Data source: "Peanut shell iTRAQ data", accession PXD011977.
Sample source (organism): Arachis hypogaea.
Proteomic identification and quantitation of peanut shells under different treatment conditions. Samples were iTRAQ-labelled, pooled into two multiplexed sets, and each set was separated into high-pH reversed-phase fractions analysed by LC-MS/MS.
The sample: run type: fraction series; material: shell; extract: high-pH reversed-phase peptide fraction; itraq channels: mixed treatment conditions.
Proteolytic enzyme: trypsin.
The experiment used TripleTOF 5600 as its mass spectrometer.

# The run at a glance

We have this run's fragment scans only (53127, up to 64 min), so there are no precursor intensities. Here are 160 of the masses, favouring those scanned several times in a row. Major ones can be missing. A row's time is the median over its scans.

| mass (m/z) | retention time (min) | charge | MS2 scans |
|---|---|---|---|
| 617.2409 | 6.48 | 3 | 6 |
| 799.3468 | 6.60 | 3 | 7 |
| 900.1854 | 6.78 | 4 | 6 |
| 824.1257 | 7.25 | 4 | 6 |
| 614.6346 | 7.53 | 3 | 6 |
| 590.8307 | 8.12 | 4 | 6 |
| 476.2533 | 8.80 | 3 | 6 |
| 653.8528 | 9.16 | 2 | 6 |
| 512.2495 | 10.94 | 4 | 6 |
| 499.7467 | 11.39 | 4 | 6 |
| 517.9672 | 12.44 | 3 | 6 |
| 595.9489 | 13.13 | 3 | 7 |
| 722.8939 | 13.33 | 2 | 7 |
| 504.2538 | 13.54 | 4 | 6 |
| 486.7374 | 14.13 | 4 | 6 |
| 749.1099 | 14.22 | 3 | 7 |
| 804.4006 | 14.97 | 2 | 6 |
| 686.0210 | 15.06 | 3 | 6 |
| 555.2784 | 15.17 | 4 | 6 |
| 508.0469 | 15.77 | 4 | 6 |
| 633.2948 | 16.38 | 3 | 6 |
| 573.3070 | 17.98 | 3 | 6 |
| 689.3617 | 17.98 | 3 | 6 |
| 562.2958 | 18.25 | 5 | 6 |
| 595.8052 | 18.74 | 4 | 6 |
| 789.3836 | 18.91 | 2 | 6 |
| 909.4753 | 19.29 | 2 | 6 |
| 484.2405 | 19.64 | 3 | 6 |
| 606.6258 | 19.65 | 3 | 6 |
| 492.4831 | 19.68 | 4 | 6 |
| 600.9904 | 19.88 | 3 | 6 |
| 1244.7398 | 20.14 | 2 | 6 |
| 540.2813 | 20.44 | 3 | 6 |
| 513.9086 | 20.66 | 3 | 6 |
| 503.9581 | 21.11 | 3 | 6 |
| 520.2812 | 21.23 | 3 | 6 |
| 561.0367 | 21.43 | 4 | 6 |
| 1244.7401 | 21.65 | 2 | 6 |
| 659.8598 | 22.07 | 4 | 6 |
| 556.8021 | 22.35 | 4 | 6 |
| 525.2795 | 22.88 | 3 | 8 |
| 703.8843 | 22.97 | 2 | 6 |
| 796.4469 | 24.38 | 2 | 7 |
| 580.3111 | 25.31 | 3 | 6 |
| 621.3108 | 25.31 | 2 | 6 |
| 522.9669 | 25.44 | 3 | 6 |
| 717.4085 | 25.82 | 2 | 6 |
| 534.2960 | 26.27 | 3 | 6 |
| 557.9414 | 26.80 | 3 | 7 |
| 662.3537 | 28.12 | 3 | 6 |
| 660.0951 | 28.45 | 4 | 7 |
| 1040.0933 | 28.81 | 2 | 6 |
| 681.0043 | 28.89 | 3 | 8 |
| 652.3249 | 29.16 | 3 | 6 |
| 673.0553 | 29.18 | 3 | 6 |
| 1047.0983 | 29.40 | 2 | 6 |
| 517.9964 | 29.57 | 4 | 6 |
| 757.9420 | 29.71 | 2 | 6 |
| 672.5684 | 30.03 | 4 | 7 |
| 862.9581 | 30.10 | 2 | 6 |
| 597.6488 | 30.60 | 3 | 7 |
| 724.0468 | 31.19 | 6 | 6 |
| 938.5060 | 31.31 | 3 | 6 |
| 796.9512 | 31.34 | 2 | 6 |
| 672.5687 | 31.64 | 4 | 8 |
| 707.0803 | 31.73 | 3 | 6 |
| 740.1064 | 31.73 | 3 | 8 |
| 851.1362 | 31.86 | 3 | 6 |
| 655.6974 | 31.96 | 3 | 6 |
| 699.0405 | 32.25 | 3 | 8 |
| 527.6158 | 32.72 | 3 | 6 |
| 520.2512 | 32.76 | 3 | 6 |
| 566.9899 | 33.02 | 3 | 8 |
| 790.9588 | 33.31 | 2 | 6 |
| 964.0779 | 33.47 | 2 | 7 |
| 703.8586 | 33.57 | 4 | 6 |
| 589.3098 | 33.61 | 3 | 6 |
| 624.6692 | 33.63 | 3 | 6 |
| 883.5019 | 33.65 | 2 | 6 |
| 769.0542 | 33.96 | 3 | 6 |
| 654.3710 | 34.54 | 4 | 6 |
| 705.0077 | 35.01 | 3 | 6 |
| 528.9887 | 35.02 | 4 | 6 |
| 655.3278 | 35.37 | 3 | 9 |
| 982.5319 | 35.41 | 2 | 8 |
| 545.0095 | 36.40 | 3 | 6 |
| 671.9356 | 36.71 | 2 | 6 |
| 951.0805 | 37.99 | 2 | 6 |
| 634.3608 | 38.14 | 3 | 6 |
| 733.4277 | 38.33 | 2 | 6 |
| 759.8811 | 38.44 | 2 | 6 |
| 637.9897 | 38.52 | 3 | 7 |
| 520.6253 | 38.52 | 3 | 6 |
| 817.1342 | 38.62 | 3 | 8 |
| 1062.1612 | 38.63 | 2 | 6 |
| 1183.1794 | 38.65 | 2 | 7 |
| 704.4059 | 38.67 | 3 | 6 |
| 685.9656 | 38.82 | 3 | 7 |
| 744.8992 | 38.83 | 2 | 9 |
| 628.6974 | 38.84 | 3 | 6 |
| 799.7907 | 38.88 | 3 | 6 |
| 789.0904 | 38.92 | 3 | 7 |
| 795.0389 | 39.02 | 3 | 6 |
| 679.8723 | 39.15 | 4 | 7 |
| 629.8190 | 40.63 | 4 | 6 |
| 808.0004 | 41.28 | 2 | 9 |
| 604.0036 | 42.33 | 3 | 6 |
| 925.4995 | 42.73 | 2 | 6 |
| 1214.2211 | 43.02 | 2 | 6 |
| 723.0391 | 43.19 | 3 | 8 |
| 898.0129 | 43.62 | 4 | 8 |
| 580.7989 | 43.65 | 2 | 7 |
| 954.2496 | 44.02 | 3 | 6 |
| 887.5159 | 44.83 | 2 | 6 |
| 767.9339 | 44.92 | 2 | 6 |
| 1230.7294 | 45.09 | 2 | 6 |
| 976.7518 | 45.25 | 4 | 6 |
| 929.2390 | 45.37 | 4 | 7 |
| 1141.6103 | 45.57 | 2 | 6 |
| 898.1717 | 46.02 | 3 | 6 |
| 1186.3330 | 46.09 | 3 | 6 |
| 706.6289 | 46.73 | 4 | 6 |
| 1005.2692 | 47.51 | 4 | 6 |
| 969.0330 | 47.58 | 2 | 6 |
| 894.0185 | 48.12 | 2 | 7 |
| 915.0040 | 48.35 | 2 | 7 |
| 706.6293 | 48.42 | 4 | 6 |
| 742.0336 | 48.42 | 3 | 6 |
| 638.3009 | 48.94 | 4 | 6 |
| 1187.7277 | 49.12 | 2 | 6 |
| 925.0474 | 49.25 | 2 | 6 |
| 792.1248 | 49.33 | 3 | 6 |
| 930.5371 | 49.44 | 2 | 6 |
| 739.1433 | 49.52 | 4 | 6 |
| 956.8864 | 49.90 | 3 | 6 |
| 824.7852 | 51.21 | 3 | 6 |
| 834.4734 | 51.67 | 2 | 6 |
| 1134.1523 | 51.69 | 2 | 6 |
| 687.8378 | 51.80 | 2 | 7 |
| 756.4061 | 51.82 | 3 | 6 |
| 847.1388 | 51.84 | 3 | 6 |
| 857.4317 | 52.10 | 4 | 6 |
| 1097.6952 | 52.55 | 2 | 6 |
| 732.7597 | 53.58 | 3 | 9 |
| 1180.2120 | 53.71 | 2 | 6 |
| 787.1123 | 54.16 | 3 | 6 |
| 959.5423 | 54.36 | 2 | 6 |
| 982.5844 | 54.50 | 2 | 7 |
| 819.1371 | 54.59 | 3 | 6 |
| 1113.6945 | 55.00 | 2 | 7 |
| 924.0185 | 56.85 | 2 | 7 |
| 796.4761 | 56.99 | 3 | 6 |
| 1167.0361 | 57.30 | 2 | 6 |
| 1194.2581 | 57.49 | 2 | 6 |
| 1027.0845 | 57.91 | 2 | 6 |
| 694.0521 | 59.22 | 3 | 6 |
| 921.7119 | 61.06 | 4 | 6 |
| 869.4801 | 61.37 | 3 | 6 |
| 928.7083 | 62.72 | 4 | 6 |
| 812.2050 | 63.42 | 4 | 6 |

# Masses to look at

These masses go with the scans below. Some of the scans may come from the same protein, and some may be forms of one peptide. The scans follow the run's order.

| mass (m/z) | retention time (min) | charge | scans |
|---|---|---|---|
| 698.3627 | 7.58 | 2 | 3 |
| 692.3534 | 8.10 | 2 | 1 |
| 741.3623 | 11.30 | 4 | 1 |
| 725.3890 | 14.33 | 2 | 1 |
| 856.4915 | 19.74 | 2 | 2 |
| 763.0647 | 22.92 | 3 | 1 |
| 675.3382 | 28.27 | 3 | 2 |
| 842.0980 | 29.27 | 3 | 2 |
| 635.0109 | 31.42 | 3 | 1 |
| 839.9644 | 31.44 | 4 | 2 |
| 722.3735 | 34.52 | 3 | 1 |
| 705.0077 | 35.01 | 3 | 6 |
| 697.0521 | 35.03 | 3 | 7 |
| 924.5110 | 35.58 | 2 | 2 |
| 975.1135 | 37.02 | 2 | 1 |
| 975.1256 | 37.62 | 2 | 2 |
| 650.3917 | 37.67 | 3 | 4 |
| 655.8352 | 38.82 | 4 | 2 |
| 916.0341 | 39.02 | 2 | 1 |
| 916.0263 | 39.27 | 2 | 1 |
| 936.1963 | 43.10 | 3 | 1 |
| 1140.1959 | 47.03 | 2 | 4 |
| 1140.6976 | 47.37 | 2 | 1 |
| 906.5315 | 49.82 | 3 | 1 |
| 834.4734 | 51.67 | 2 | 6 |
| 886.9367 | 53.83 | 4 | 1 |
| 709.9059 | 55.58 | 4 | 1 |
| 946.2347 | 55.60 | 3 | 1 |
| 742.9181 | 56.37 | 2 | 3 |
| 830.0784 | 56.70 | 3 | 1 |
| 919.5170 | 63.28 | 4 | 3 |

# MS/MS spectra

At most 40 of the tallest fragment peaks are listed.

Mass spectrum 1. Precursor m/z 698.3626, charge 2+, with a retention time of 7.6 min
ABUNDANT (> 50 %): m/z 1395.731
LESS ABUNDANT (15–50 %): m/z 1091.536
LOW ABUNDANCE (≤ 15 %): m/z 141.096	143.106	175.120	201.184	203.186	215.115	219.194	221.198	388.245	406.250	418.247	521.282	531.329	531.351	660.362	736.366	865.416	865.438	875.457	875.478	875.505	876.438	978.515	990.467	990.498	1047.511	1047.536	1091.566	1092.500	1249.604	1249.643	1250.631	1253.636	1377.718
Peak assignments:
* 175.120 = y1 +R
* 418.247 = y4 +SVG
* 531.329 = y5 +I
* 660.362 = y6 +E
* 875.457 = y8 +SQ
* 990.498 = y9 +D
* 521.282 = b2 +[iTRAQ8plex]-TD
* 736.366 = b4 +SQ
* 865.416 = b5 +E
* 978.515 = b6 +I
* 215.115 = y2-NH3
* 1047.536 = b7-H2O
* 1395.731 = parent
Plausible peptides:
- [iTRAQ8plex]-TDSQEISVGR (99%)
Protein: Legume lectin domain-containing protein (Ahy_A09g041451, A0A445BCT0)

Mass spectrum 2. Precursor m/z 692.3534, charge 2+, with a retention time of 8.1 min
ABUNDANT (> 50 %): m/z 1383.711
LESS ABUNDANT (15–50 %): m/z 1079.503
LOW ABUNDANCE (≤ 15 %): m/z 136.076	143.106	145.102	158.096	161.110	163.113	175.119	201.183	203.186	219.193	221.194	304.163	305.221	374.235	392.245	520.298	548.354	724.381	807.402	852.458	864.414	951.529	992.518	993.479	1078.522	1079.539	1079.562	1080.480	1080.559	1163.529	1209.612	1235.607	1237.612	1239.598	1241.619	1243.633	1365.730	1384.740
Peak assignments:
* 175.119 = y1 +R
* 304.163 = y2 +E
* 807.402 = y6
* 864.414 = y7 +G
* 392.245 = b1 +[iTRAQ8plex]-S
* 520.298 = b2 +Q
* 724.381 = b4 +GF
* 852.458 = b5 +Q
* 951.529 = b6 +V
* 1080.559 = b7 +E
* 1209.612 = b8 +E
* 1383.711 = parent
Plausible peptides:
- [iTRAQ8plex]-SQGFQVEER (99%)
Protein: Branched-chain-amino-acid aminotransferase (Ahy_B05g079749, A0A444ZAT6)

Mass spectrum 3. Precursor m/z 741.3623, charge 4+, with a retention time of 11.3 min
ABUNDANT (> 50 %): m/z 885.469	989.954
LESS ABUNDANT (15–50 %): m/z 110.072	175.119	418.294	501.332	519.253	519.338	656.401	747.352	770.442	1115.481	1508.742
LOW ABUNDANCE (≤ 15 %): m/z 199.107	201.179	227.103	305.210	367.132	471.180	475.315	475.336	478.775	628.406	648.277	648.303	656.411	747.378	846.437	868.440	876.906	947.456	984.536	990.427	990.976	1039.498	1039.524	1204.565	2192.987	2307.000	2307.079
Peak assignments:
* 175.119 = y1 +R
* 519.253 = y4 +NTE
* 648.303 = y5 +E
* 747.352 = y6 +V
* 846.437 = y7 +V
* 1508.742 = y13
* 876.906 = y15²⁺ +ED
* 989.954 = y17²⁺ +PE
* 1039.498 = y18²⁺ +V
* 2192.987 = y19 +D
* 2307.079 = y20 +N
* 418.294 = b1 +[iTRAQ8plex]-L
* 519.338 = b2 +T
* 656.401 = b3 +H
* 770.442 = b4 +N
* 885.469 = b5 +D
* 984.536 = b6 +V
* 501.332 = b2-H2O
* 868.440 = b5-NH3
* 628.406 = a3
* 199.107 = int. PE-CO
* 227.103 = int. PE
* 367.132 = int. HND
* 110.072 = H immonium
* 305.210 = whole tag
Plausible peptides:
- [iTRAQ8plex]-LTHNDVPEEDRYGNATVVENTER (99%)
Protein: Activator of Hsp90 ATPase AHSA1-like N-terminal domain-containing protein (Ahy_B06g080137, A0A444YH54)

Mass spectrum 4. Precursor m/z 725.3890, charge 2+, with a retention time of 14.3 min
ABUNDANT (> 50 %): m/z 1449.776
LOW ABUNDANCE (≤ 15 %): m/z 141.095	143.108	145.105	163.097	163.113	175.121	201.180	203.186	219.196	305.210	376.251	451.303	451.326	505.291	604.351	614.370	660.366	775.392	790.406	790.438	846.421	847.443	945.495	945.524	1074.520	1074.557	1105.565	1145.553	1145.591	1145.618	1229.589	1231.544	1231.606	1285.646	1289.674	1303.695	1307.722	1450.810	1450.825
Peak assignments:
* 175.121 = y1 +R
* 660.366 = y6
* 775.392 = y7 +D
* 846.421 = y8 +A
* 945.495 = y9 +V
* 1074.557 = y10 +E
* 376.251 = b1 +[iTRAQ8plex]-A
* 505.291 = b2 +E
* 604.351 = b3 +V
* 790.438 = b5 +AD
* 1105.565 = b8 +VSE
* 1449.776 = parent
* 305.210 = whole tag
Plausible peptides:
- [iTRAQ8plex]-AEVADVSEAVR (99%)
Protein: Pyruvate kinase (Ahy_A09g043544, A0A445BII9)

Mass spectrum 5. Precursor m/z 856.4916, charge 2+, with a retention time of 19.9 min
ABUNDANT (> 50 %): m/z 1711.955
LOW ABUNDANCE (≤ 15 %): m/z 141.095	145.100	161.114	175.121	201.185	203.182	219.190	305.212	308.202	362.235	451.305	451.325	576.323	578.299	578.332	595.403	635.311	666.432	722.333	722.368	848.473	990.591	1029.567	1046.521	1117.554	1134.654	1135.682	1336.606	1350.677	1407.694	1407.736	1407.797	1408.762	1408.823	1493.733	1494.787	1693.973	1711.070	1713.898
Peak assignments:
* 175.121 = y1 +R
* 595.403 = y5
* 666.432 = y6 +A
* 990.591 = y9 +PLN
* 1134.654 = y11 +GS
* 362.235 = b1 +[iTRAQ8plex]-G
* 578.299 = b3 +TD
* 722.368 = b5 +GS
* 1407.736 = b12-NH3
* 305.212 = whole tag
Plausible peptides:
- [iTRAQ8plex]-GTDGSPLNAPPLIR (90%)
Protein: isoamylase (Ahy_A07g033472, A0A445C9C7)

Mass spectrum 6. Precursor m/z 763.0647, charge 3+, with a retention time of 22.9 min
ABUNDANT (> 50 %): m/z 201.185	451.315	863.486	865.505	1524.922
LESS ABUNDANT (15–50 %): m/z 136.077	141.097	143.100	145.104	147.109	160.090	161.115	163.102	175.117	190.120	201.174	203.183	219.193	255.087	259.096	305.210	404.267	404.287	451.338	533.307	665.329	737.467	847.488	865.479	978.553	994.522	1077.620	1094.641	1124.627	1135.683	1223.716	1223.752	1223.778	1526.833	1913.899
Peak assignments:
* 451.315 = y1 +K[iTRAQ8plex]
* 865.505 = y5
* 665.329 = b4
* 863.486 = b6 +VV
* 994.522 = b7 +M
* 847.488 = y5-H2O
Plausible peptides:
- [iTRAQ8plex]-TGSDVVMADEIEN[Deamidated]GLK[iTRAQ8plex] (45%)
- something else (55%)
Protein: Glycosyltransferase (Ahy_A07g032883, A0A445C7P6), if the peptide is right

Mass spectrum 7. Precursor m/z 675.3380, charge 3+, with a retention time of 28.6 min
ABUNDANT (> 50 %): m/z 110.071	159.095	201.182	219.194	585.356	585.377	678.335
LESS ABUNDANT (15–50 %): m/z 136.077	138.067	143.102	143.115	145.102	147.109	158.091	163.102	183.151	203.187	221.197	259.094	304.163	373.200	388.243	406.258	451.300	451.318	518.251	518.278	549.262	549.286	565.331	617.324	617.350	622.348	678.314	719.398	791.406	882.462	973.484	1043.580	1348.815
Peak assignments:
* 518.278 = y4
* 549.286 = b2 +[iTRAQ8plex]-ED
* 678.335 = b3 +E
* 791.406 = b4 +I
* 158.091 = y1-NH3
* 406.258 = a1
Plausible peptides:
- [iTRAQ8plex]-EDEILDDSWVQQSR (50%)
- something else (50%)
Protein: Peptidase M48 domain-containing protein (Ahy_B06g085574, A0A444YV01), if the peptide is right

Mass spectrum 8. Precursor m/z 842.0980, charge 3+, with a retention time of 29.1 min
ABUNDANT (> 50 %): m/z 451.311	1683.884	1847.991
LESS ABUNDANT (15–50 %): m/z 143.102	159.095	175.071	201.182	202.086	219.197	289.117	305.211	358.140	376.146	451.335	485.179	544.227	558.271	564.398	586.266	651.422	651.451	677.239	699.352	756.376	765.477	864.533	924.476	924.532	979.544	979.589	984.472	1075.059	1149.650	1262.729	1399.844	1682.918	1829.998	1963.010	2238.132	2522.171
Peak assignments:
* 451.311 = y1 +K[iTRAQ8plex]
* 564.398 = y2 +I
* 651.422 = y3 +S
* 765.477 = y4 +N
* 864.533 = y5 +V
* 979.589 = y6 +D
* 1149.650 = y8 +GI
* 1399.844 = y10 +HI
* 1847.991 = y14
* 1963.010 = y15 +D
* 1075.059 = y16²⁺ +W
* 175.071 = b2 +SS
* 289.117 = b3 +N
* 376.146 = b4 +S
* 677.239 = b6 +WD
* 1829.998 = y14-H2O
* 358.140 = b4-H2O
* 305.211 = whole tag
Plausible peptides:
- SSNSWDPSYTHIGIDVNSIK[iTRAQ8plex] (99%)
Protein: Legume lectin domain-containing protein (Ahy_A09g041451, A0A445BCT0)

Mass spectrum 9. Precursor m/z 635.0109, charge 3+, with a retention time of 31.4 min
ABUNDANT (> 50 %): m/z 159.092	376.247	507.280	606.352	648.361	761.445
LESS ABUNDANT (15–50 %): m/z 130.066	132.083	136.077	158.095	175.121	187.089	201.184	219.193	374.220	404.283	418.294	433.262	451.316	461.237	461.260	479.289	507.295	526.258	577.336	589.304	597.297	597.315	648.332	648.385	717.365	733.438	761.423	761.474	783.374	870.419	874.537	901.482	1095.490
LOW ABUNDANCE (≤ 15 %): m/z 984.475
Peak assignments:
* 175.121 = y1 +R
* 374.220 = y4 +AAG
* 589.304 = y6 +QS
* 717.365 = y7 +Q
* 901.482 = y9 +AL
* 577.336 = b3 +[iTRAQ8plex]-QSG
* 648.361 = b4 +A
* 761.445 = b5 +L
* 874.537 = b6 +L
* 158.095 = y1-NH3
Plausible peptides:
- [iTRAQ8plex]-QSGALLQALQQSAAGR (99%)
Protein: Protein TPLATE (Ahy_B06g084846, A0A444YSY4)

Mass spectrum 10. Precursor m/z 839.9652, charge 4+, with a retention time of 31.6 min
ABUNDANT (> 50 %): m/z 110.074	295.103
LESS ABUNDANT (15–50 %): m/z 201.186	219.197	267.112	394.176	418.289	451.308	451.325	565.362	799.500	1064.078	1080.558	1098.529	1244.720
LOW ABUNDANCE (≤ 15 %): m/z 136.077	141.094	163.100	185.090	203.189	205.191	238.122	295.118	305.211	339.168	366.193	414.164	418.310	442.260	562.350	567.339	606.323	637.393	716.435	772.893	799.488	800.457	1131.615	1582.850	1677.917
Peak assignments:
* 451.325 = y1 +K[iTRAQ8plex]
* 716.435 = y3 +HQ
* 772.893 = y12²⁺
* 418.289 = b1 +[iTRAQ8plex]-L
* 565.362 = b2 +F
* 799.488 = b4 +PH
* 1244.720 = b8
* 562.350 = y2-NH3
* 1582.850 = b12-H2O
* 414.164 = int. PGGSD
* 110.074 = H immonium
* 305.211 = whole tag
Plausible peptides:
- [iTRAQ8plex]-LFPHLFGQPSATLVPGGSDTVQSHQK[iTRAQ8plex] (90%)
Protein: Phosphofructokinase domain-containing protein (Ahy_B01g056073, A0A445AXV1)

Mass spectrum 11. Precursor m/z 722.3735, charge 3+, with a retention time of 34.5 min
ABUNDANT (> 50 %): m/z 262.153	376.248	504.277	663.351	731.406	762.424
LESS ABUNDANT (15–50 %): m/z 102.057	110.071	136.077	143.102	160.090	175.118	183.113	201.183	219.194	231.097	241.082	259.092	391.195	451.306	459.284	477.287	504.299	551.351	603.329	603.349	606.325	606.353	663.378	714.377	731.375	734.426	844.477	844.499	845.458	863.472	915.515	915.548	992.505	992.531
Peak assignments:
* 175.118 = y1 +R
* 262.153 = y2 +S
* 391.195 = y3 +E
* 504.277 = y4 +I
* 603.349 = y5 +V
* 731.406 = y6 +Q
* 844.499 = y7 +L
* 915.515 = y8 +A
* 376.248 = b1 +[iTRAQ8plex]-A
* 663.351 = b4 +TEG
* 762.424 = b5 +V
* 863.472 = b6 +T
* 992.531 = b7 +E
* 714.377 = y6-NH3
* 459.284 = b2-H2O
* 845.458 = b6-H2O
* 231.097 = int. TE
* 241.082 = int. EE-H2O
* 259.092 = int. EE
Plausible peptides:
- [iTRAQ8plex]-ATEGVTEEEALQVIESR (99%)
Protein: isoamylase (Ahy_A07g033472, A0A445C9C7)

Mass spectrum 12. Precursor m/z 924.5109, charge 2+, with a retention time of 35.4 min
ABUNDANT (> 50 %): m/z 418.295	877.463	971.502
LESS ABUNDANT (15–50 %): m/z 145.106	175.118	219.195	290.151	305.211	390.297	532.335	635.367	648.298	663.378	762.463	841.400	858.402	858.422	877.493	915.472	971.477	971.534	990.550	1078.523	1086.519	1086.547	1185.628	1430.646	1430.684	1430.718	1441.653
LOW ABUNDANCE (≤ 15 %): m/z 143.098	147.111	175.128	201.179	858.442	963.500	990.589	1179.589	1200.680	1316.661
Peak assignments:
* 175.118 = y1 +R
* 290.151 = y2 +D
* 648.298 = y6
* 858.422 = y8 +PL
* 971.502 = y9 +L
* 1086.547 = y10 +D
* 1185.628 = y11 +V
* 1316.661 = y12 +M
* 1430.684 = y13 +N
* 418.295 = b1 +[iTRAQ8plex]-I
* 532.335 = b2 +N
* 663.378 = b3 +M
* 762.463 = b4 +V
* 877.463 = b5 +D
* 990.550 = b6 +L
* 1200.680 = b8 +PL
* 841.400 = y8-NH3
* 390.297 = a1
* 915.472 = parent-H2O²⁺
* 305.211 = whole tag
Plausible peptides:
- [iTRAQ8plex]-INMVDLPLGATEDR (99%)
Protein: Mg-protoporphyrin IX chelatase (Ahy_A03g011472, A0A445DQT9)

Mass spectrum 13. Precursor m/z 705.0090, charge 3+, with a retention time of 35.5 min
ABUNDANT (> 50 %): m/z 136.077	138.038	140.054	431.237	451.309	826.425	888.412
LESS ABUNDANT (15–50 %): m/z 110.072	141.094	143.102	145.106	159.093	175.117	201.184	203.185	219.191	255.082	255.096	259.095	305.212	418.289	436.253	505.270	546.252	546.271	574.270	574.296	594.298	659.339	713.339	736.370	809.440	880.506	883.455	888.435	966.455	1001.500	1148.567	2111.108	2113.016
Peak assignments:
* 175.117 = y1 +R
* 436.253 = b1 +[iTRAQ8plex]-M
* 110.072 = H immonium
* 305.212 = whole tag
Plausible peptides:
- [iTRAQ8plex]-MPQLHDFQFFNTQR (60%)
- something else (40%)
Protein: ISWI chromatin-remodeling complex ATPase (Ahy_A07g030967, A0A445C2G8), if the peptide is right

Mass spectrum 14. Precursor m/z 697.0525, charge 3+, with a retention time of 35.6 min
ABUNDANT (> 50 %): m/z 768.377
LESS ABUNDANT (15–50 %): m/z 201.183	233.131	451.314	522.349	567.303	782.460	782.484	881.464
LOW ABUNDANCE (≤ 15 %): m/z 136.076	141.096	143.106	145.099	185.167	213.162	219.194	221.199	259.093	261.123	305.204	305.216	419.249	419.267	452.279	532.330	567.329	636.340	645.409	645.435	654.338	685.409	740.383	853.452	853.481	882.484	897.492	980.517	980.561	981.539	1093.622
Peak assignments:
* 451.314 = y1 +K[iTRAQ8plex]
* 522.349 = y2 +A
* 685.409 = y3 +Y
* 782.460 = y4 +P
* 897.492 = y5 +D
* 452.279 = b1 +[iTRAQ8plex]-F
* 567.303 = b2 +D
* 654.338 = b3 +S
* 768.377 = b4 +N
* 881.464 = b5 +I
* 980.517 = b6 +V
* 1093.622 = b7 +L
* 636.340 = b3-H2O
* 740.383 = a4
* 261.123 = int. PY
* 136.076 = Y immonium
Plausible peptides:
- [iTRAQ8plex]-FDSNIVLVDPYAK[iTRAQ8plex] (99%)
Protein: isoamylase (Ahy_A07g033472, A0A445C9C7)

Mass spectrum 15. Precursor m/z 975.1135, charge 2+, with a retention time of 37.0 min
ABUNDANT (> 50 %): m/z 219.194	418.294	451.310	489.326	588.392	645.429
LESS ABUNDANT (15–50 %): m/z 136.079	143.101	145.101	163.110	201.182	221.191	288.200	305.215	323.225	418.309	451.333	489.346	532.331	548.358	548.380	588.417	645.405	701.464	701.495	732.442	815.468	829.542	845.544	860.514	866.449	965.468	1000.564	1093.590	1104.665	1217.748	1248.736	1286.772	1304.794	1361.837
Peak assignments:
* 451.310 = y1 +K[iTRAQ8plex]
* 548.380 = y2 +P
* 645.429 = y3 +P
* 732.442 = y4 +S
* 845.544 = y5 +I
* 1248.736 = y8 +QFQ
* 418.294 = b1 +[iTRAQ8plex]-I
* 489.326 = b2 +A
* 588.392 = b3 +V
* 701.495 = b4 +I
* 829.542 = b5 +Q
* 1104.665 = b7 +FQ
* 1217.748 = b8 +I
* 1304.794 = b9 +S
* 1286.772 = b9-H2O
Plausible peptides:
- [iTRAQ8plex]-IAVIQFQISPPK[iTRAQ8plex] (99%)
Protein: T-complex protein 1 subunit delta (Ahy_B03g062418, A0A444ZUB2)

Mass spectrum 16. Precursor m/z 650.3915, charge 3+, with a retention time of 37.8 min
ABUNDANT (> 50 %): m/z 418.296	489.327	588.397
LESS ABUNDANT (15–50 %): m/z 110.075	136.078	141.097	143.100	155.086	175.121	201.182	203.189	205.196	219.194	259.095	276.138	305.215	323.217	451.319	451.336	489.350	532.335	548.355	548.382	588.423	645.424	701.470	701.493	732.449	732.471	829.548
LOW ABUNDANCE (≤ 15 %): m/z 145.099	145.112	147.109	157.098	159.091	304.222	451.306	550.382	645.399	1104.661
The same neutral mass as scan 15, at another charge. Recurring here: scan 15's b3, b4, b5, b7, y1, y2, y3 and y4.
Peak assignments:
* 451.319 = y1 +K[iTRAQ8plex]
* 548.382 = y2 +P
* 645.424 = y3 +P
* 323.217 = y3²⁺
* 732.449 = y4 +S
* 418.296 = b1 +[iTRAQ8plex]-I
* 489.327 = b2 +A
* 588.397 = b3 +V
* 701.493 = b4 +I
* 829.548 = b5 +Q
* 1104.661 = b7 +FQ
* 305.215 = whole tag
Plausible peptides:
- [iTRAQ8plex]-IAVIQFQISPPK[iTRAQ8plex] (99%)
Protein: T-complex protein 1 subunit delta (Ahy_B03g062418, A0A444ZUB2)

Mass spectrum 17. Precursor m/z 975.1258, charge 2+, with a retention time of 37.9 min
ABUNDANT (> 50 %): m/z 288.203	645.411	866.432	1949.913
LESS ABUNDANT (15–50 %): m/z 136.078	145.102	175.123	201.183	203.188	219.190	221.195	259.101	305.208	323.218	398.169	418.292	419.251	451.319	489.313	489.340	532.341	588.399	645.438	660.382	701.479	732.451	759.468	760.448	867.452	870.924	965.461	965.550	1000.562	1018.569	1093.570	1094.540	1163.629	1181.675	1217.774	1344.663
Same precursor as scan 15. Shared peaks include that scan's b1, b3, b4, b8, y1 and y4.
Peak assignments:
* 451.319 = y1 +K[iTRAQ8plex]
* 645.411 = y3 +PP
* 732.451 = y4 +S
* 418.292 = b1 +[iTRAQ8plex]-I
* 489.340 = b2 +A
* 588.399 = b3 +V
* 701.479 = b4 +I
* 1217.774 = b8
* 305.208 = whole tag
Plausible peptides:
- [iTRAQ8plex]-IAVIQFQISPPK[iTRAQ8plex] (99%)
Protein: T-complex protein 1 subunit delta (Ahy_B03g062418, A0A444ZUB2)

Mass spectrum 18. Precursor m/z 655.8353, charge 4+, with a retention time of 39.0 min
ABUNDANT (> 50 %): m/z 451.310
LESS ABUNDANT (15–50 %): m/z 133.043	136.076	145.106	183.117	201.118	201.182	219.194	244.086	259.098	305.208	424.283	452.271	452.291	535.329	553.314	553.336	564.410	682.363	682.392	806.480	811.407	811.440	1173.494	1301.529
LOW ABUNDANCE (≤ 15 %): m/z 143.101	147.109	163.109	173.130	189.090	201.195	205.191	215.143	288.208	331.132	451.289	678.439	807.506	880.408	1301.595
Peak assignments:
* 451.310 = y1 +K[iTRAQ8plex]
* 564.410 = y2 +L
* 678.439 = y3 +N
* 452.271 = b1 +[iTRAQ8plex]-F
* 553.336 = b2 +T
* 682.363 = b3 +E
* 811.407 = b4 +E
* 1173.494 = b7 +C[Carbamidomethyl]SD
* 1301.529 = b8 +Q
* 424.283 = a1
* 133.043 = C(cam) immonium
* 305.208 = whole tag
Plausible peptides:
- [iTRAQ8plex]-FTEEC[Carbamidomethyl]SDQVITSLGANLK[iTRAQ8plex] (90%)
Protein: EGF-like calcium-binding domain-containing protein (Ahy_B04g071505, A0A444ZKV4)

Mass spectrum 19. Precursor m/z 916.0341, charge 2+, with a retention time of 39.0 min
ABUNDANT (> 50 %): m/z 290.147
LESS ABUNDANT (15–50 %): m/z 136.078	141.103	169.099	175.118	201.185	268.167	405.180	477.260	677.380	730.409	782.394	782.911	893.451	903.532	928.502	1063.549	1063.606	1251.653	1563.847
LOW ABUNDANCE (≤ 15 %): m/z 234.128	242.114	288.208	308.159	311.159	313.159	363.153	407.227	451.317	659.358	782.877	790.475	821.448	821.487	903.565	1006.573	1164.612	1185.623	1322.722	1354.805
Peak assignments:
* 175.118 = y1 +R
* 290.147 = y2 +D
* 405.180 = y3 +N[Deamidated]
* 730.409 = y6 +LVI
* 928.502 = y8 +PT
* 1354.805 = y12
* 477.260 = b2 +[iTRAQ8plex]-GD
* 677.380 = b4 +VT
* 790.475 = b5 +I
* 903.532 = b6 +L
* 407.227 = y7-H2O²⁺
* 659.358 = b4-H2O
Plausible peptides:
- [iTRAQ8plex]-GDVTILPTLVIN[Deamidated]DR (99%)
Protein: EGF-like calcium-binding domain-containing protein (Ahy_B04g071505, A0A444ZKV4)

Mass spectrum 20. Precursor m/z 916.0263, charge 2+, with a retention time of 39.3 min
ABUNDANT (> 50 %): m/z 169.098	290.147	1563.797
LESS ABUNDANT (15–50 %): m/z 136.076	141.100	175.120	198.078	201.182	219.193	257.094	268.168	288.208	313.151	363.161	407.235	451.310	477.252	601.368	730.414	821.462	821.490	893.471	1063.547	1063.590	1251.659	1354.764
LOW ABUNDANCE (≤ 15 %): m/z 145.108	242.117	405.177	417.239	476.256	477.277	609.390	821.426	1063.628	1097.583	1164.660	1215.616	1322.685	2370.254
Same precursor as scan 19 and at about the same time. The peaks in common include scan 19's y1, y2, y3 and y6.
Peak assignments:
* 175.120 = y1 +R
* 290.147 = y2 +D
* 405.177 = y3 +N[Deamidated]
* 730.414 = y6 +LVI
* 407.235 = y7-H2O²⁺
Plausible peptides:
- [iTRAQ8plex]-GDVTILPTLVIN[Deamidated]DR (60%)
- something else (40%)
Protein: EGF-like calcium-binding domain-containing protein (Ahy_B04g071505, A0A444ZKV4), if the peptide is right

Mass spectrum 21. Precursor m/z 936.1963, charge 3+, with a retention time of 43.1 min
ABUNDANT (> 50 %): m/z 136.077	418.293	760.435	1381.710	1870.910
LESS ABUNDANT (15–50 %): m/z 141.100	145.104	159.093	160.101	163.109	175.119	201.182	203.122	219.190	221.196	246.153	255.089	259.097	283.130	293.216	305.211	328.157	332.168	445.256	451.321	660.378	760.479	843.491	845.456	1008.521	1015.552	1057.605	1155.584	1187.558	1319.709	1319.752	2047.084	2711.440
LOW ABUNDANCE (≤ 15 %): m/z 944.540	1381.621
Peak assignments:
* 175.119 = y1 +R
* 1319.752 = y8
* 660.378 = y8²⁺
* 2047.084 = y14
* 418.293 = b1 +[iTRAQ8plex]-I
* 760.435 = b4 +QVD
* 944.540 = b6 +PS
* 1057.605 = b7 +I
* 159.093 = W immonium
* 305.211 = whole tag
Plausible peptides:
- [iTRAQ8plex]-IQVDPSIWEDPLEFK[iTRAQ8plex]PER (90%)
Protein: Cytochrome P450 (Ahy_B06g084941, A0A444YT37)

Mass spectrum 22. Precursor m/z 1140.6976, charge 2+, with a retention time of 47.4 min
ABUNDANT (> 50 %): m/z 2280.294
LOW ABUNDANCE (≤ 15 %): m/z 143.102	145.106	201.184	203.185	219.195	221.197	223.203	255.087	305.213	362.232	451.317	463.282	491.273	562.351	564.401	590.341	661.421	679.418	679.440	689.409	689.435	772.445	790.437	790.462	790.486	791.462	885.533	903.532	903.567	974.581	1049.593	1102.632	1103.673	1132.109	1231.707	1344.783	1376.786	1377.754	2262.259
Peak assignments:
* 451.317 = y1 +K[iTRAQ8plex]
* 564.401 = y2 +I
* 790.486 = y4 +PE
* 903.567 = y5 +L
* 1049.593 = b7
* 1376.786 = b10 +VDL
* 885.533 = y13-NH3²⁺
Plausible peptides:
- [iTRAQ8plex]-STTVRSLVDLLPEIK[iTRAQ8plex] via the M+1 peak (65%)
- [iTRAQ8plex]-GEESSK[iTRAQ8plex]GK[iTRAQ8plex]LK[iTRAQ8plex] via the M+1 peak (10%)
- something else (25%)
The evidence is split between these peptides.
Protein: Mg-protoporphyrin IX chelatase (Ahy_A03g011472, A0A445DQT9), if the peptide is right

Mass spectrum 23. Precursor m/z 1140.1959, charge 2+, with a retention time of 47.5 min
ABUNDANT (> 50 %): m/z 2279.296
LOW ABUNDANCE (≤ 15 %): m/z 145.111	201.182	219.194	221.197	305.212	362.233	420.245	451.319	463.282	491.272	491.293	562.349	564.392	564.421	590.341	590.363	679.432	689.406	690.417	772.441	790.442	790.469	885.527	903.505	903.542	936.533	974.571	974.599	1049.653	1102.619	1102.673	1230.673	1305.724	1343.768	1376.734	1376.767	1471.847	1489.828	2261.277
Peak assignments:
* 451.319 = y1 +K[iTRAQ8plex]
* 564.392 = y2 +I
* 936.533 = b6
* 885.527 = y13-NH3²⁺
* 305.212 = whole tag
Plausible peptides:
- [iTRAQ8plex]-STTVRSLVDLLPEIK[iTRAQ8plex] (50%)
- [iTRAQ8plex]-GSILVASSPEILTRVK[iTRAQ8plex] via the M+1 peak (15%)
- something else (35%)
The evidence is split between these peptides.
Protein: Mg-protoporphyrin IX chelatase (Ahy_A03g011472, A0A445DQT9), if the peptide is right

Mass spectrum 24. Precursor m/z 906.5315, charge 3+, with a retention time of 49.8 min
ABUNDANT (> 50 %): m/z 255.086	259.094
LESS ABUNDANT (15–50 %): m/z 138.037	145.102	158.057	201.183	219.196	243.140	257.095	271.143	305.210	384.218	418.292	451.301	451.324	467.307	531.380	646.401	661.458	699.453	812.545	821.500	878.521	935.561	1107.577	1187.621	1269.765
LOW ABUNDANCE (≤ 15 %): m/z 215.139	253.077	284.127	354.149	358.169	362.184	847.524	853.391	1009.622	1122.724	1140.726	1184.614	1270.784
Peak assignments: -
Plausible peptides: not identified

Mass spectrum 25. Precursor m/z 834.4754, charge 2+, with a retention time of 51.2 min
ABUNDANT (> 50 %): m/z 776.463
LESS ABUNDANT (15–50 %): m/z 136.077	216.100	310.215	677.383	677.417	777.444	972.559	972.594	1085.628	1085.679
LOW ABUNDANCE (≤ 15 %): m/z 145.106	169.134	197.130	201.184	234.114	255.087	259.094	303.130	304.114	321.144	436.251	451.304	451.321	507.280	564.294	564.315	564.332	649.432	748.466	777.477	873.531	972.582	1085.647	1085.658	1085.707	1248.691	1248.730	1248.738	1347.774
Peak assignments:
* 321.144 = y3 +SQS
* 436.251 = b1 +[iTRAQ8plex]-M
* 564.315 = b3 +AG
* 677.383 = b4 +L
* 776.463 = b5 +V
* 873.531 = b6 +P
* 972.582 = b7 +V
* 1085.679 = b8 +L
* 1248.730 = b9 +Y
* 1347.774 = b10 +V
* 216.100 = y2-H2O
* 303.130 = y3-H2O
* 304.114 = y3-NH3
* 748.466 = a5
* 310.215 = int. LVP
* 136.077 = Y immonium
Plausible peptides:
- [iTRAQ8plex]-MAGLVPVLYVSQS (99%)
Protein: SH3 domain-containing protein (Ahy_B03g064569, A0A444ZZW2)

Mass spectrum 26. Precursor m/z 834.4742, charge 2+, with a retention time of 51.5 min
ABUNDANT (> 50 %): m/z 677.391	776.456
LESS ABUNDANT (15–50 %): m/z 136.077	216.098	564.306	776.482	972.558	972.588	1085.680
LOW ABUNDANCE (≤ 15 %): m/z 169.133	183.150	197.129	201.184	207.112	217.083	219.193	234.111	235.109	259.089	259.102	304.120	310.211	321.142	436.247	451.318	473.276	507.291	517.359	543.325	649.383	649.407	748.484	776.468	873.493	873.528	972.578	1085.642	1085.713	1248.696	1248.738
The same precursor as scan 25 and at about the same time. Recurring here: that scan's b3, b4, b5, b6, b7, b8, b9 and y3.
Peak assignments:
* 234.111 = y2 +QS
* 321.142 = y3 +S
* 436.247 = b1 +[iTRAQ8plex]-M
* 507.291 = b2 +A
* 564.306 = b3 +G
* 677.391 = b4 +L
* 776.468 = b5 +V
* 873.528 = b6 +P
* 972.588 = b7 +V
* 1085.680 = b8 +L
* 1248.738 = b9 +Y
* 216.098 = y2-H2O
* 217.083 = y2-NH3
* 304.120 = y3-NH3
* 649.407 = a4
* 169.133 = int. VP-CO
* 197.129 = int. VP
* 473.276 = int. PVLY
* 136.077 = Y immonium
Plausible peptides:
- [iTRAQ8plex]-MAGLVPVLYVSQS (99%)
Protein: SH3 domain-containing protein (Ahy_B03g064569, A0A444ZZW2)

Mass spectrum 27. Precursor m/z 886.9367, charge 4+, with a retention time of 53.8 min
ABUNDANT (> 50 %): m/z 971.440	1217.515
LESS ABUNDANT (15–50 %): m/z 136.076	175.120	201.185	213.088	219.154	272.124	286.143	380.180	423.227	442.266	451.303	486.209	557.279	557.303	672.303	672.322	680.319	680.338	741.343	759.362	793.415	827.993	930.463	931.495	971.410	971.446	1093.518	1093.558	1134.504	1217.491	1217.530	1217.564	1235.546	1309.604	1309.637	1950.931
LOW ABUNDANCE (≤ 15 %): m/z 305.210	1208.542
Peak assignments:
* 175.120 = y1 +R
* 423.227 = y3 +TF
* 680.338 = y5 +QE
* 793.415 = y6 +L
* 930.463 = y7 +H
* 1093.558 = y8 +Y
* 1309.604 = y10 +TD
* 442.266 = b1 +[iTRAQ8plex]-H
* 557.303 = b2 +D
* 672.322 = b3 +D
* 759.362 = b4 +S
* 380.180 = b4²⁺
* 971.440 = b6 +PD
* 1134.504 = b7 +Y
* 1235.546 = b8 +T
* 1950.931 = b15
* 741.343 = b4-H2O
* 1217.530 = b8-H2O
* 1217.564 = b20-H2O²⁺
* 213.088 = int. PD
* 272.124 = int. VGD
* 136.076 = Y immonium
* 305.210 = whole tag
Plausible peptides:
- [iTRAQ8plex]-HDDSPDYTIFVGDLAADVTDYHLQETFR (99%)
Protein: RRM domain-containing protein (Ahy_A01g000809, A0A445ELG4)

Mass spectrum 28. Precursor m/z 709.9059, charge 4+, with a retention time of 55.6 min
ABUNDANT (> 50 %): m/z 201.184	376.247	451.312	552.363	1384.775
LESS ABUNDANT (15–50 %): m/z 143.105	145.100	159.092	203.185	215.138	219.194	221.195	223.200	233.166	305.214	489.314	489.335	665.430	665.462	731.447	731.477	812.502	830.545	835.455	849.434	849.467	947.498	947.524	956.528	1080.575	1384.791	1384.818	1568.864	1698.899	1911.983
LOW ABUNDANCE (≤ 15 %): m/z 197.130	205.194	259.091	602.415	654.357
Peak assignments:
* 451.312 = y1 +K[iTRAQ8plex]
* 552.363 = y2 +T
* 665.462 = y3 +L
* 376.247 = b1 +[iTRAQ8plex]-A
* 489.335 = b2 +I
* 602.415 = b3 +L
* 731.447 = b4 +E
* 830.545 = b5 +V
* 1384.791 = b9
* 1568.864 = b11 +PS
* 849.467 = b12²⁺ +E
* 956.528 = b14²⁺ +LT
* 947.524 = b14-H2O²⁺
* 215.138 = int. LT
* 159.092 = W immonium
* 305.214 = whole tag
Plausible peptides:
- [iTRAQ8plex]-AILEVWRPDPSELTLFLTK[iTRAQ8plex] (99%)
Protein: Protein TPLATE (Ahy_B06g084846, A0A444YSY4)

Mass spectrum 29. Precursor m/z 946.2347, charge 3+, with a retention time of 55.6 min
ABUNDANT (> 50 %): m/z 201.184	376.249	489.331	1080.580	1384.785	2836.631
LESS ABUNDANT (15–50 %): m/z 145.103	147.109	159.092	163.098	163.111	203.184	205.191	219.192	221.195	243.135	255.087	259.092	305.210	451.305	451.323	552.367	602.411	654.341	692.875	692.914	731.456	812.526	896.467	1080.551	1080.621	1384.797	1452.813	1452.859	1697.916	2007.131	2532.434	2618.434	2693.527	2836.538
The same neutral mass as scan 28, in a different charge state and at about the same time. Shared peaks include that scan's b1, b2, b3, b4, b9, y1 and y2.
Peak assignments:
* 451.323 = y1 +K[iTRAQ8plex]
* 552.367 = y2 +T
* 812.526 = y4 +FL
* 1452.859 = y10
* 2007.131 = y14
* 376.249 = b1 +[iTRAQ8plex]-A
* 489.331 = b2 +I
* 602.411 = b3 +L
* 731.456 = b4 +E
* 1384.785 = b9
* 1697.916 = b12 +PSE
* 2836.631 = parent
* 159.092 = W immonium
* 305.210 = whole tag
Plausible peptides:
- [iTRAQ8plex]-AILEVWRPDPSELTLFLTK[iTRAQ8plex] (99%)
Protein: Protein TPLATE (Ahy_B06g084846, A0A444YSY4)

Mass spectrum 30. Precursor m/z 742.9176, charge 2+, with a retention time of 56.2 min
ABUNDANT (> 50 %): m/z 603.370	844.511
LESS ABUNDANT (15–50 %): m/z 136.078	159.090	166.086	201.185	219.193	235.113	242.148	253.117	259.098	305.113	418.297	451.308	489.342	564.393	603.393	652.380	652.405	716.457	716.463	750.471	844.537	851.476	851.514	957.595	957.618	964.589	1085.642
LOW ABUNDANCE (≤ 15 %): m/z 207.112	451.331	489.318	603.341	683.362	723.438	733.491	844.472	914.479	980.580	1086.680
Peak assignments:
* 166.086 = y1 +F
* 253.117 = y2 +S
* 418.297 = b1 +[iTRAQ8plex]-L
* 489.342 = b2 +A
* 603.370 = b3 +N
* 716.463 = b4 +L
* 844.511 = b5 +Q
* 957.595 = b6 +I
* 1085.642 = b7 +Q
Plausible peptides:
- [iTRAQ8plex]-LANLQIQFSF (99%)
Protein: Legume lectin domain-containing protein (Ahy_A09g041451, A0A445BCT0)

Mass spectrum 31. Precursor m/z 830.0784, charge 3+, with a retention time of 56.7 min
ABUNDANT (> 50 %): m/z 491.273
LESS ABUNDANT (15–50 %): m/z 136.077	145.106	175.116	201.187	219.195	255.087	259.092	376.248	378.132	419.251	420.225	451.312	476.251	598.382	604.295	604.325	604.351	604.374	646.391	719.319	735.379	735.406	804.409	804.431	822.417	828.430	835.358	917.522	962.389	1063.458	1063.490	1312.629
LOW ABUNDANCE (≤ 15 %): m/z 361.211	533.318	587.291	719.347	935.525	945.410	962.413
Peak assignments:
* 175.116 = y1 +R
* 361.211 = y3 +SV
* 476.251 = y4 +D
* 604.295 = y5 +Q
* 719.319 = y6 +D
* 962.413 = y8 +QD
* 1063.458 = y9 +T
* 376.248 = b1 +[iTRAQ8plex]-A
* 491.273 = b2 +D
* 604.351 = b3 +I
* 735.406 = b4 +M
* 822.417 = b5 +S
* 935.525 = b6 +I
* 1312.629 = b9 +FDD
* 945.410 = y8-NH3
* 804.431 = b5-H2O
* 917.522 = b6-H2O
Plausible peptides:
- [iTRAQ8plex]-ADIMSIFDDLTQDDQDSVR (99%)
Protein: Serine/threonine-protein phosphatase 2A 65 kDa regulatory subunit A beta isoform (Ahy_B09g099819, A0A444XUZ9)

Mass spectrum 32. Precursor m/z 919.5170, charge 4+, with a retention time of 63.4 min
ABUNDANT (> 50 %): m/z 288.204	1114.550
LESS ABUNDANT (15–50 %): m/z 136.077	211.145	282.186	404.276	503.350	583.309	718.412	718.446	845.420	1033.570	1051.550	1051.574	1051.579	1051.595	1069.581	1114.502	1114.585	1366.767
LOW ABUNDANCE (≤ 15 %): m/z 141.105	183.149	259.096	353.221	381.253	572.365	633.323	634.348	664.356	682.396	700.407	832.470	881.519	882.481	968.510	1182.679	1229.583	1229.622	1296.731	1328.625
Peak assignments:
* 288.204 = y2 +LR
* 845.420 = y7
* 1114.550 = y10 +PAT
* 1229.583 = y11 +D
* 1328.625 = y12 +V
* 404.276 = b1 +[iTRAQ8plex]-V
* 503.350 = b2 +V
* 718.446 = b4 +SQ
* 881.519 = b5 +Y
* 1069.581 = b7 +ST
* 1182.679 = b8 +L
* 1366.767 = b10 +LA
* 572.365 = b3-H2O
* 1051.574 = b7-H2O
* 183.149 = int. PL-CO
* 211.145 = int. PL
* 353.221 = int. APLA
* 381.253 = int. PLAV
* 583.309 = int. PLAVDS
* 136.077 = Y immonium
Plausible peptides:
- [iTRAQ8plex]-VVSQYSTLLAPLAVDSVLSVVDPATPDMVDLR (90%)
Protein: T-complex protein 1 subunit delta (Ahy_B03g062418, A0A444ZUB2)

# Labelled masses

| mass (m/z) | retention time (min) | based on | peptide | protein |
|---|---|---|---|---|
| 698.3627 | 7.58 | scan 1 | [iTRAQ8plex]-TDSQEISVGR | Legume lectin domain-containing protein (A0A445BCT0) |
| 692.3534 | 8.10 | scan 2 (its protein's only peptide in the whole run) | [iTRAQ8plex]-SQGFQVEER | Branched-chain-amino-acid aminotransferase (A0A444ZAT6) (rests on one peptide) |
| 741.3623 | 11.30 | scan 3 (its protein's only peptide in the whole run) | [iTRAQ8plex]-LTHNDVPEEDRYGNATVVENTER | Activator of Hsp90 ATPase AHSA1-like N-terminal domain-containing protein (A0A444YH54) (rests on one peptide) |
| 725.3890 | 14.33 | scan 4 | [iTRAQ8plex]-AEVADVSEAVR | Pyruvate kinase (A0A445BII9) |
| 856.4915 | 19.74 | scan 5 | [iTRAQ8plex]-GTDGSPLNAPPLIR | isoamylase (A0A445C9C7) |
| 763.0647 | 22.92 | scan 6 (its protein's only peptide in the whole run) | [iTRAQ8plex]-TGSDVVMADEIEN[Deamidated]GLK[iTRAQ8plex] (only a guess) | Glycosyltransferase (A0A445C7P6), if the peptide is right (rests on one peptide) |
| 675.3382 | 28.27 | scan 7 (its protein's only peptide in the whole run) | [iTRAQ8plex]-EDEILDDSWVQQSR (only a guess) | Peptidase M48 domain-containing protein (A0A444YV01), if the peptide is right (rests on one peptide) |
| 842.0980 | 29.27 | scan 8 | SSNSWDPSYTHIGIDVNSIK[iTRAQ8plex] | Legume lectin domain-containing protein (A0A445BCT0) |
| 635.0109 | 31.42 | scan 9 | [iTRAQ8plex]-QSGALLQALQQSAAGR | Protein TPLATE (A0A444YSY4) |
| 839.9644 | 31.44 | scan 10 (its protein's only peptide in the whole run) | [iTRAQ8plex]-LFPHLFGQPSATLVPGGSDTVQSHQK[iTRAQ8plex] | Phosphofructokinase domain-containing protein (A0A445AXV1) (rests on one peptide) |
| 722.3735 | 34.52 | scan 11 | [iTRAQ8plex]-ATEGVTEEEALQVIESR | isoamylase (A0A445C9C7) |
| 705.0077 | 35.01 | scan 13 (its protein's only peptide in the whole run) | [iTRAQ8plex]-MPQLHDFQFFNTQR (uncertain) | ISWI chromatin-remodeling complex ATPase (A0A445C2G8), if the peptide is right (rests on one peptide) |
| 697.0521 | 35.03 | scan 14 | [iTRAQ8plex]-FDSNIVLVDPYAK[iTRAQ8plex] | isoamylase (A0A445C9C7) |
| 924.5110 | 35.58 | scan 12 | [iTRAQ8plex]-INMVDLPLGATEDR | Mg-protoporphyrin IX chelatase (A0A445DQT9) |
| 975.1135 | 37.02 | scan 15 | [iTRAQ8plex]-IAVIQFQISPPK[iTRAQ8plex] | T-complex protein 1 subunit delta (A0A444ZUB2) |
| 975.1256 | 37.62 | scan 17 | [iTRAQ8plex]-IAVIQFQISPPK[iTRAQ8plex] | T-complex protein 1 subunit delta (A0A444ZUB2) |
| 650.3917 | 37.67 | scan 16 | [iTRAQ8plex]-IAVIQFQISPPK[iTRAQ8plex] | T-complex protein 1 subunit delta (A0A444ZUB2) |
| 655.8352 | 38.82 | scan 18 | [iTRAQ8plex]-FTEEC[Carbamidomethyl]SDQVITSLGANLK[iTRAQ8plex] | EGF-like calcium-binding domain-containing protein (A0A444ZKV4) |
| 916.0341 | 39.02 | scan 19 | [iTRAQ8plex]-GDVTILPTLVIN[Deamidated]DR | EGF-like calcium-binding domain-containing protein (A0A444ZKV4) |
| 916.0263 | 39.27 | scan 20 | [iTRAQ8plex]-GDVTILPTLVIN[Deamidated]DR (uncertain) | EGF-like calcium-binding domain-containing protein (A0A444ZKV4), if the peptide is right |
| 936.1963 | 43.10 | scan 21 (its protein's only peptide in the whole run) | [iTRAQ8plex]-IQVDPSIWEDPLEFK[iTRAQ8plex]PER | Cytochrome P450 (A0A444YT37) (rests on one peptide) |
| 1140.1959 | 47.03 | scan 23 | [iTRAQ8plex]-STTVRSLVDLLPEIK[iTRAQ8plex] (uncertain) | Mg-protoporphyrin IX chelatase (A0A445DQT9), if the peptide is right |
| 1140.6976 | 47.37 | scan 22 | [iTRAQ8plex]-STTVRSLVDLLPEIK[iTRAQ8plex] via the M+1 peak (uncertain) | Mg-protoporphyrin IX chelatase (A0A445DQT9), if the peptide is right |
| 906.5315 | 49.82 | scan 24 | no label | - |
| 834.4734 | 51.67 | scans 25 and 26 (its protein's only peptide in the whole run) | [iTRAQ8plex]-MAGLVPVLYVSQS | SH3 domain-containing protein (A0A444ZZW2) (rests on one peptide) |
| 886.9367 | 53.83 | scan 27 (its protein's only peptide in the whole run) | [iTRAQ8plex]-HDDSPDYTIFVGDLAADVTDYHLQETFR | RRM domain-containing protein (A0A445ELG4) (rests on one peptide) |
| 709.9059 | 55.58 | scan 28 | [iTRAQ8plex]-AILEVWRPDPSELTLFLTK[iTRAQ8plex] | Protein TPLATE (A0A444YSY4) |
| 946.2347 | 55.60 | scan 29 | [iTRAQ8plex]-AILEVWRPDPSELTLFLTK[iTRAQ8plex] | Protein TPLATE (A0A444YSY4) |
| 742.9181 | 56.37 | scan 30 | [iTRAQ8plex]-LANLQIQFSF | Legume lectin domain-containing protein (A0A445BCT0) |
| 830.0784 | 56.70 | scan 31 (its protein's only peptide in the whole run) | [iTRAQ8plex]-ADIMSIFDDLTQDDQDSVR | Serine/threonine-protein phosphatase 2A 65 kDa regulatory subunit A beta isoform (A0A444XUZ9) (rests on one peptide) |
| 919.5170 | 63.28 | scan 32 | [iTRAQ8plex]-VVSQYSTLLAPLAVDSVLSVVDPATPDMVDLR | T-complex protein 1 subunit delta (A0A444ZUB2) |

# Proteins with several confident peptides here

- Scans 1, 8 and 30: 3 peptides of Legume lectin domain-containing protein (Ahy_A09g041451, A0A445BCT0). These scans cover residues 61-70, 87-96 and 158-177 of its 278 residues.
- Scans 5, 11 and 14: 3 peptides of isoamylase (Ahy_A07g033472, A0A445C9C7). These scans cover residues 84-100, 199-211 and 456-469 of its 795 residues.
- Scans 9, 28 and 29: 2 peptides of Protein TPLATE (Ahy_B06g084846, A0A444YSY4). These scans cover residues 20-35 and 738-756 of its 1159 residues.
- Scans 15, 16, 17 and 32: 2 peptides of T-complex protein 1 subunit delta (Ahy_B03g062418, A0A444ZUB2). These scans cover residues 169-200 and 242-253 of its 534 residues.
- Scans 18 and 19: 2 peptides of EGF-like calcium-binding domain-containing protein (Ahy_B04g071505, A0A444ZKV4). These scans cover residues 322-339 and 371-384 of its 628 residues. Scan 20 may belong here too.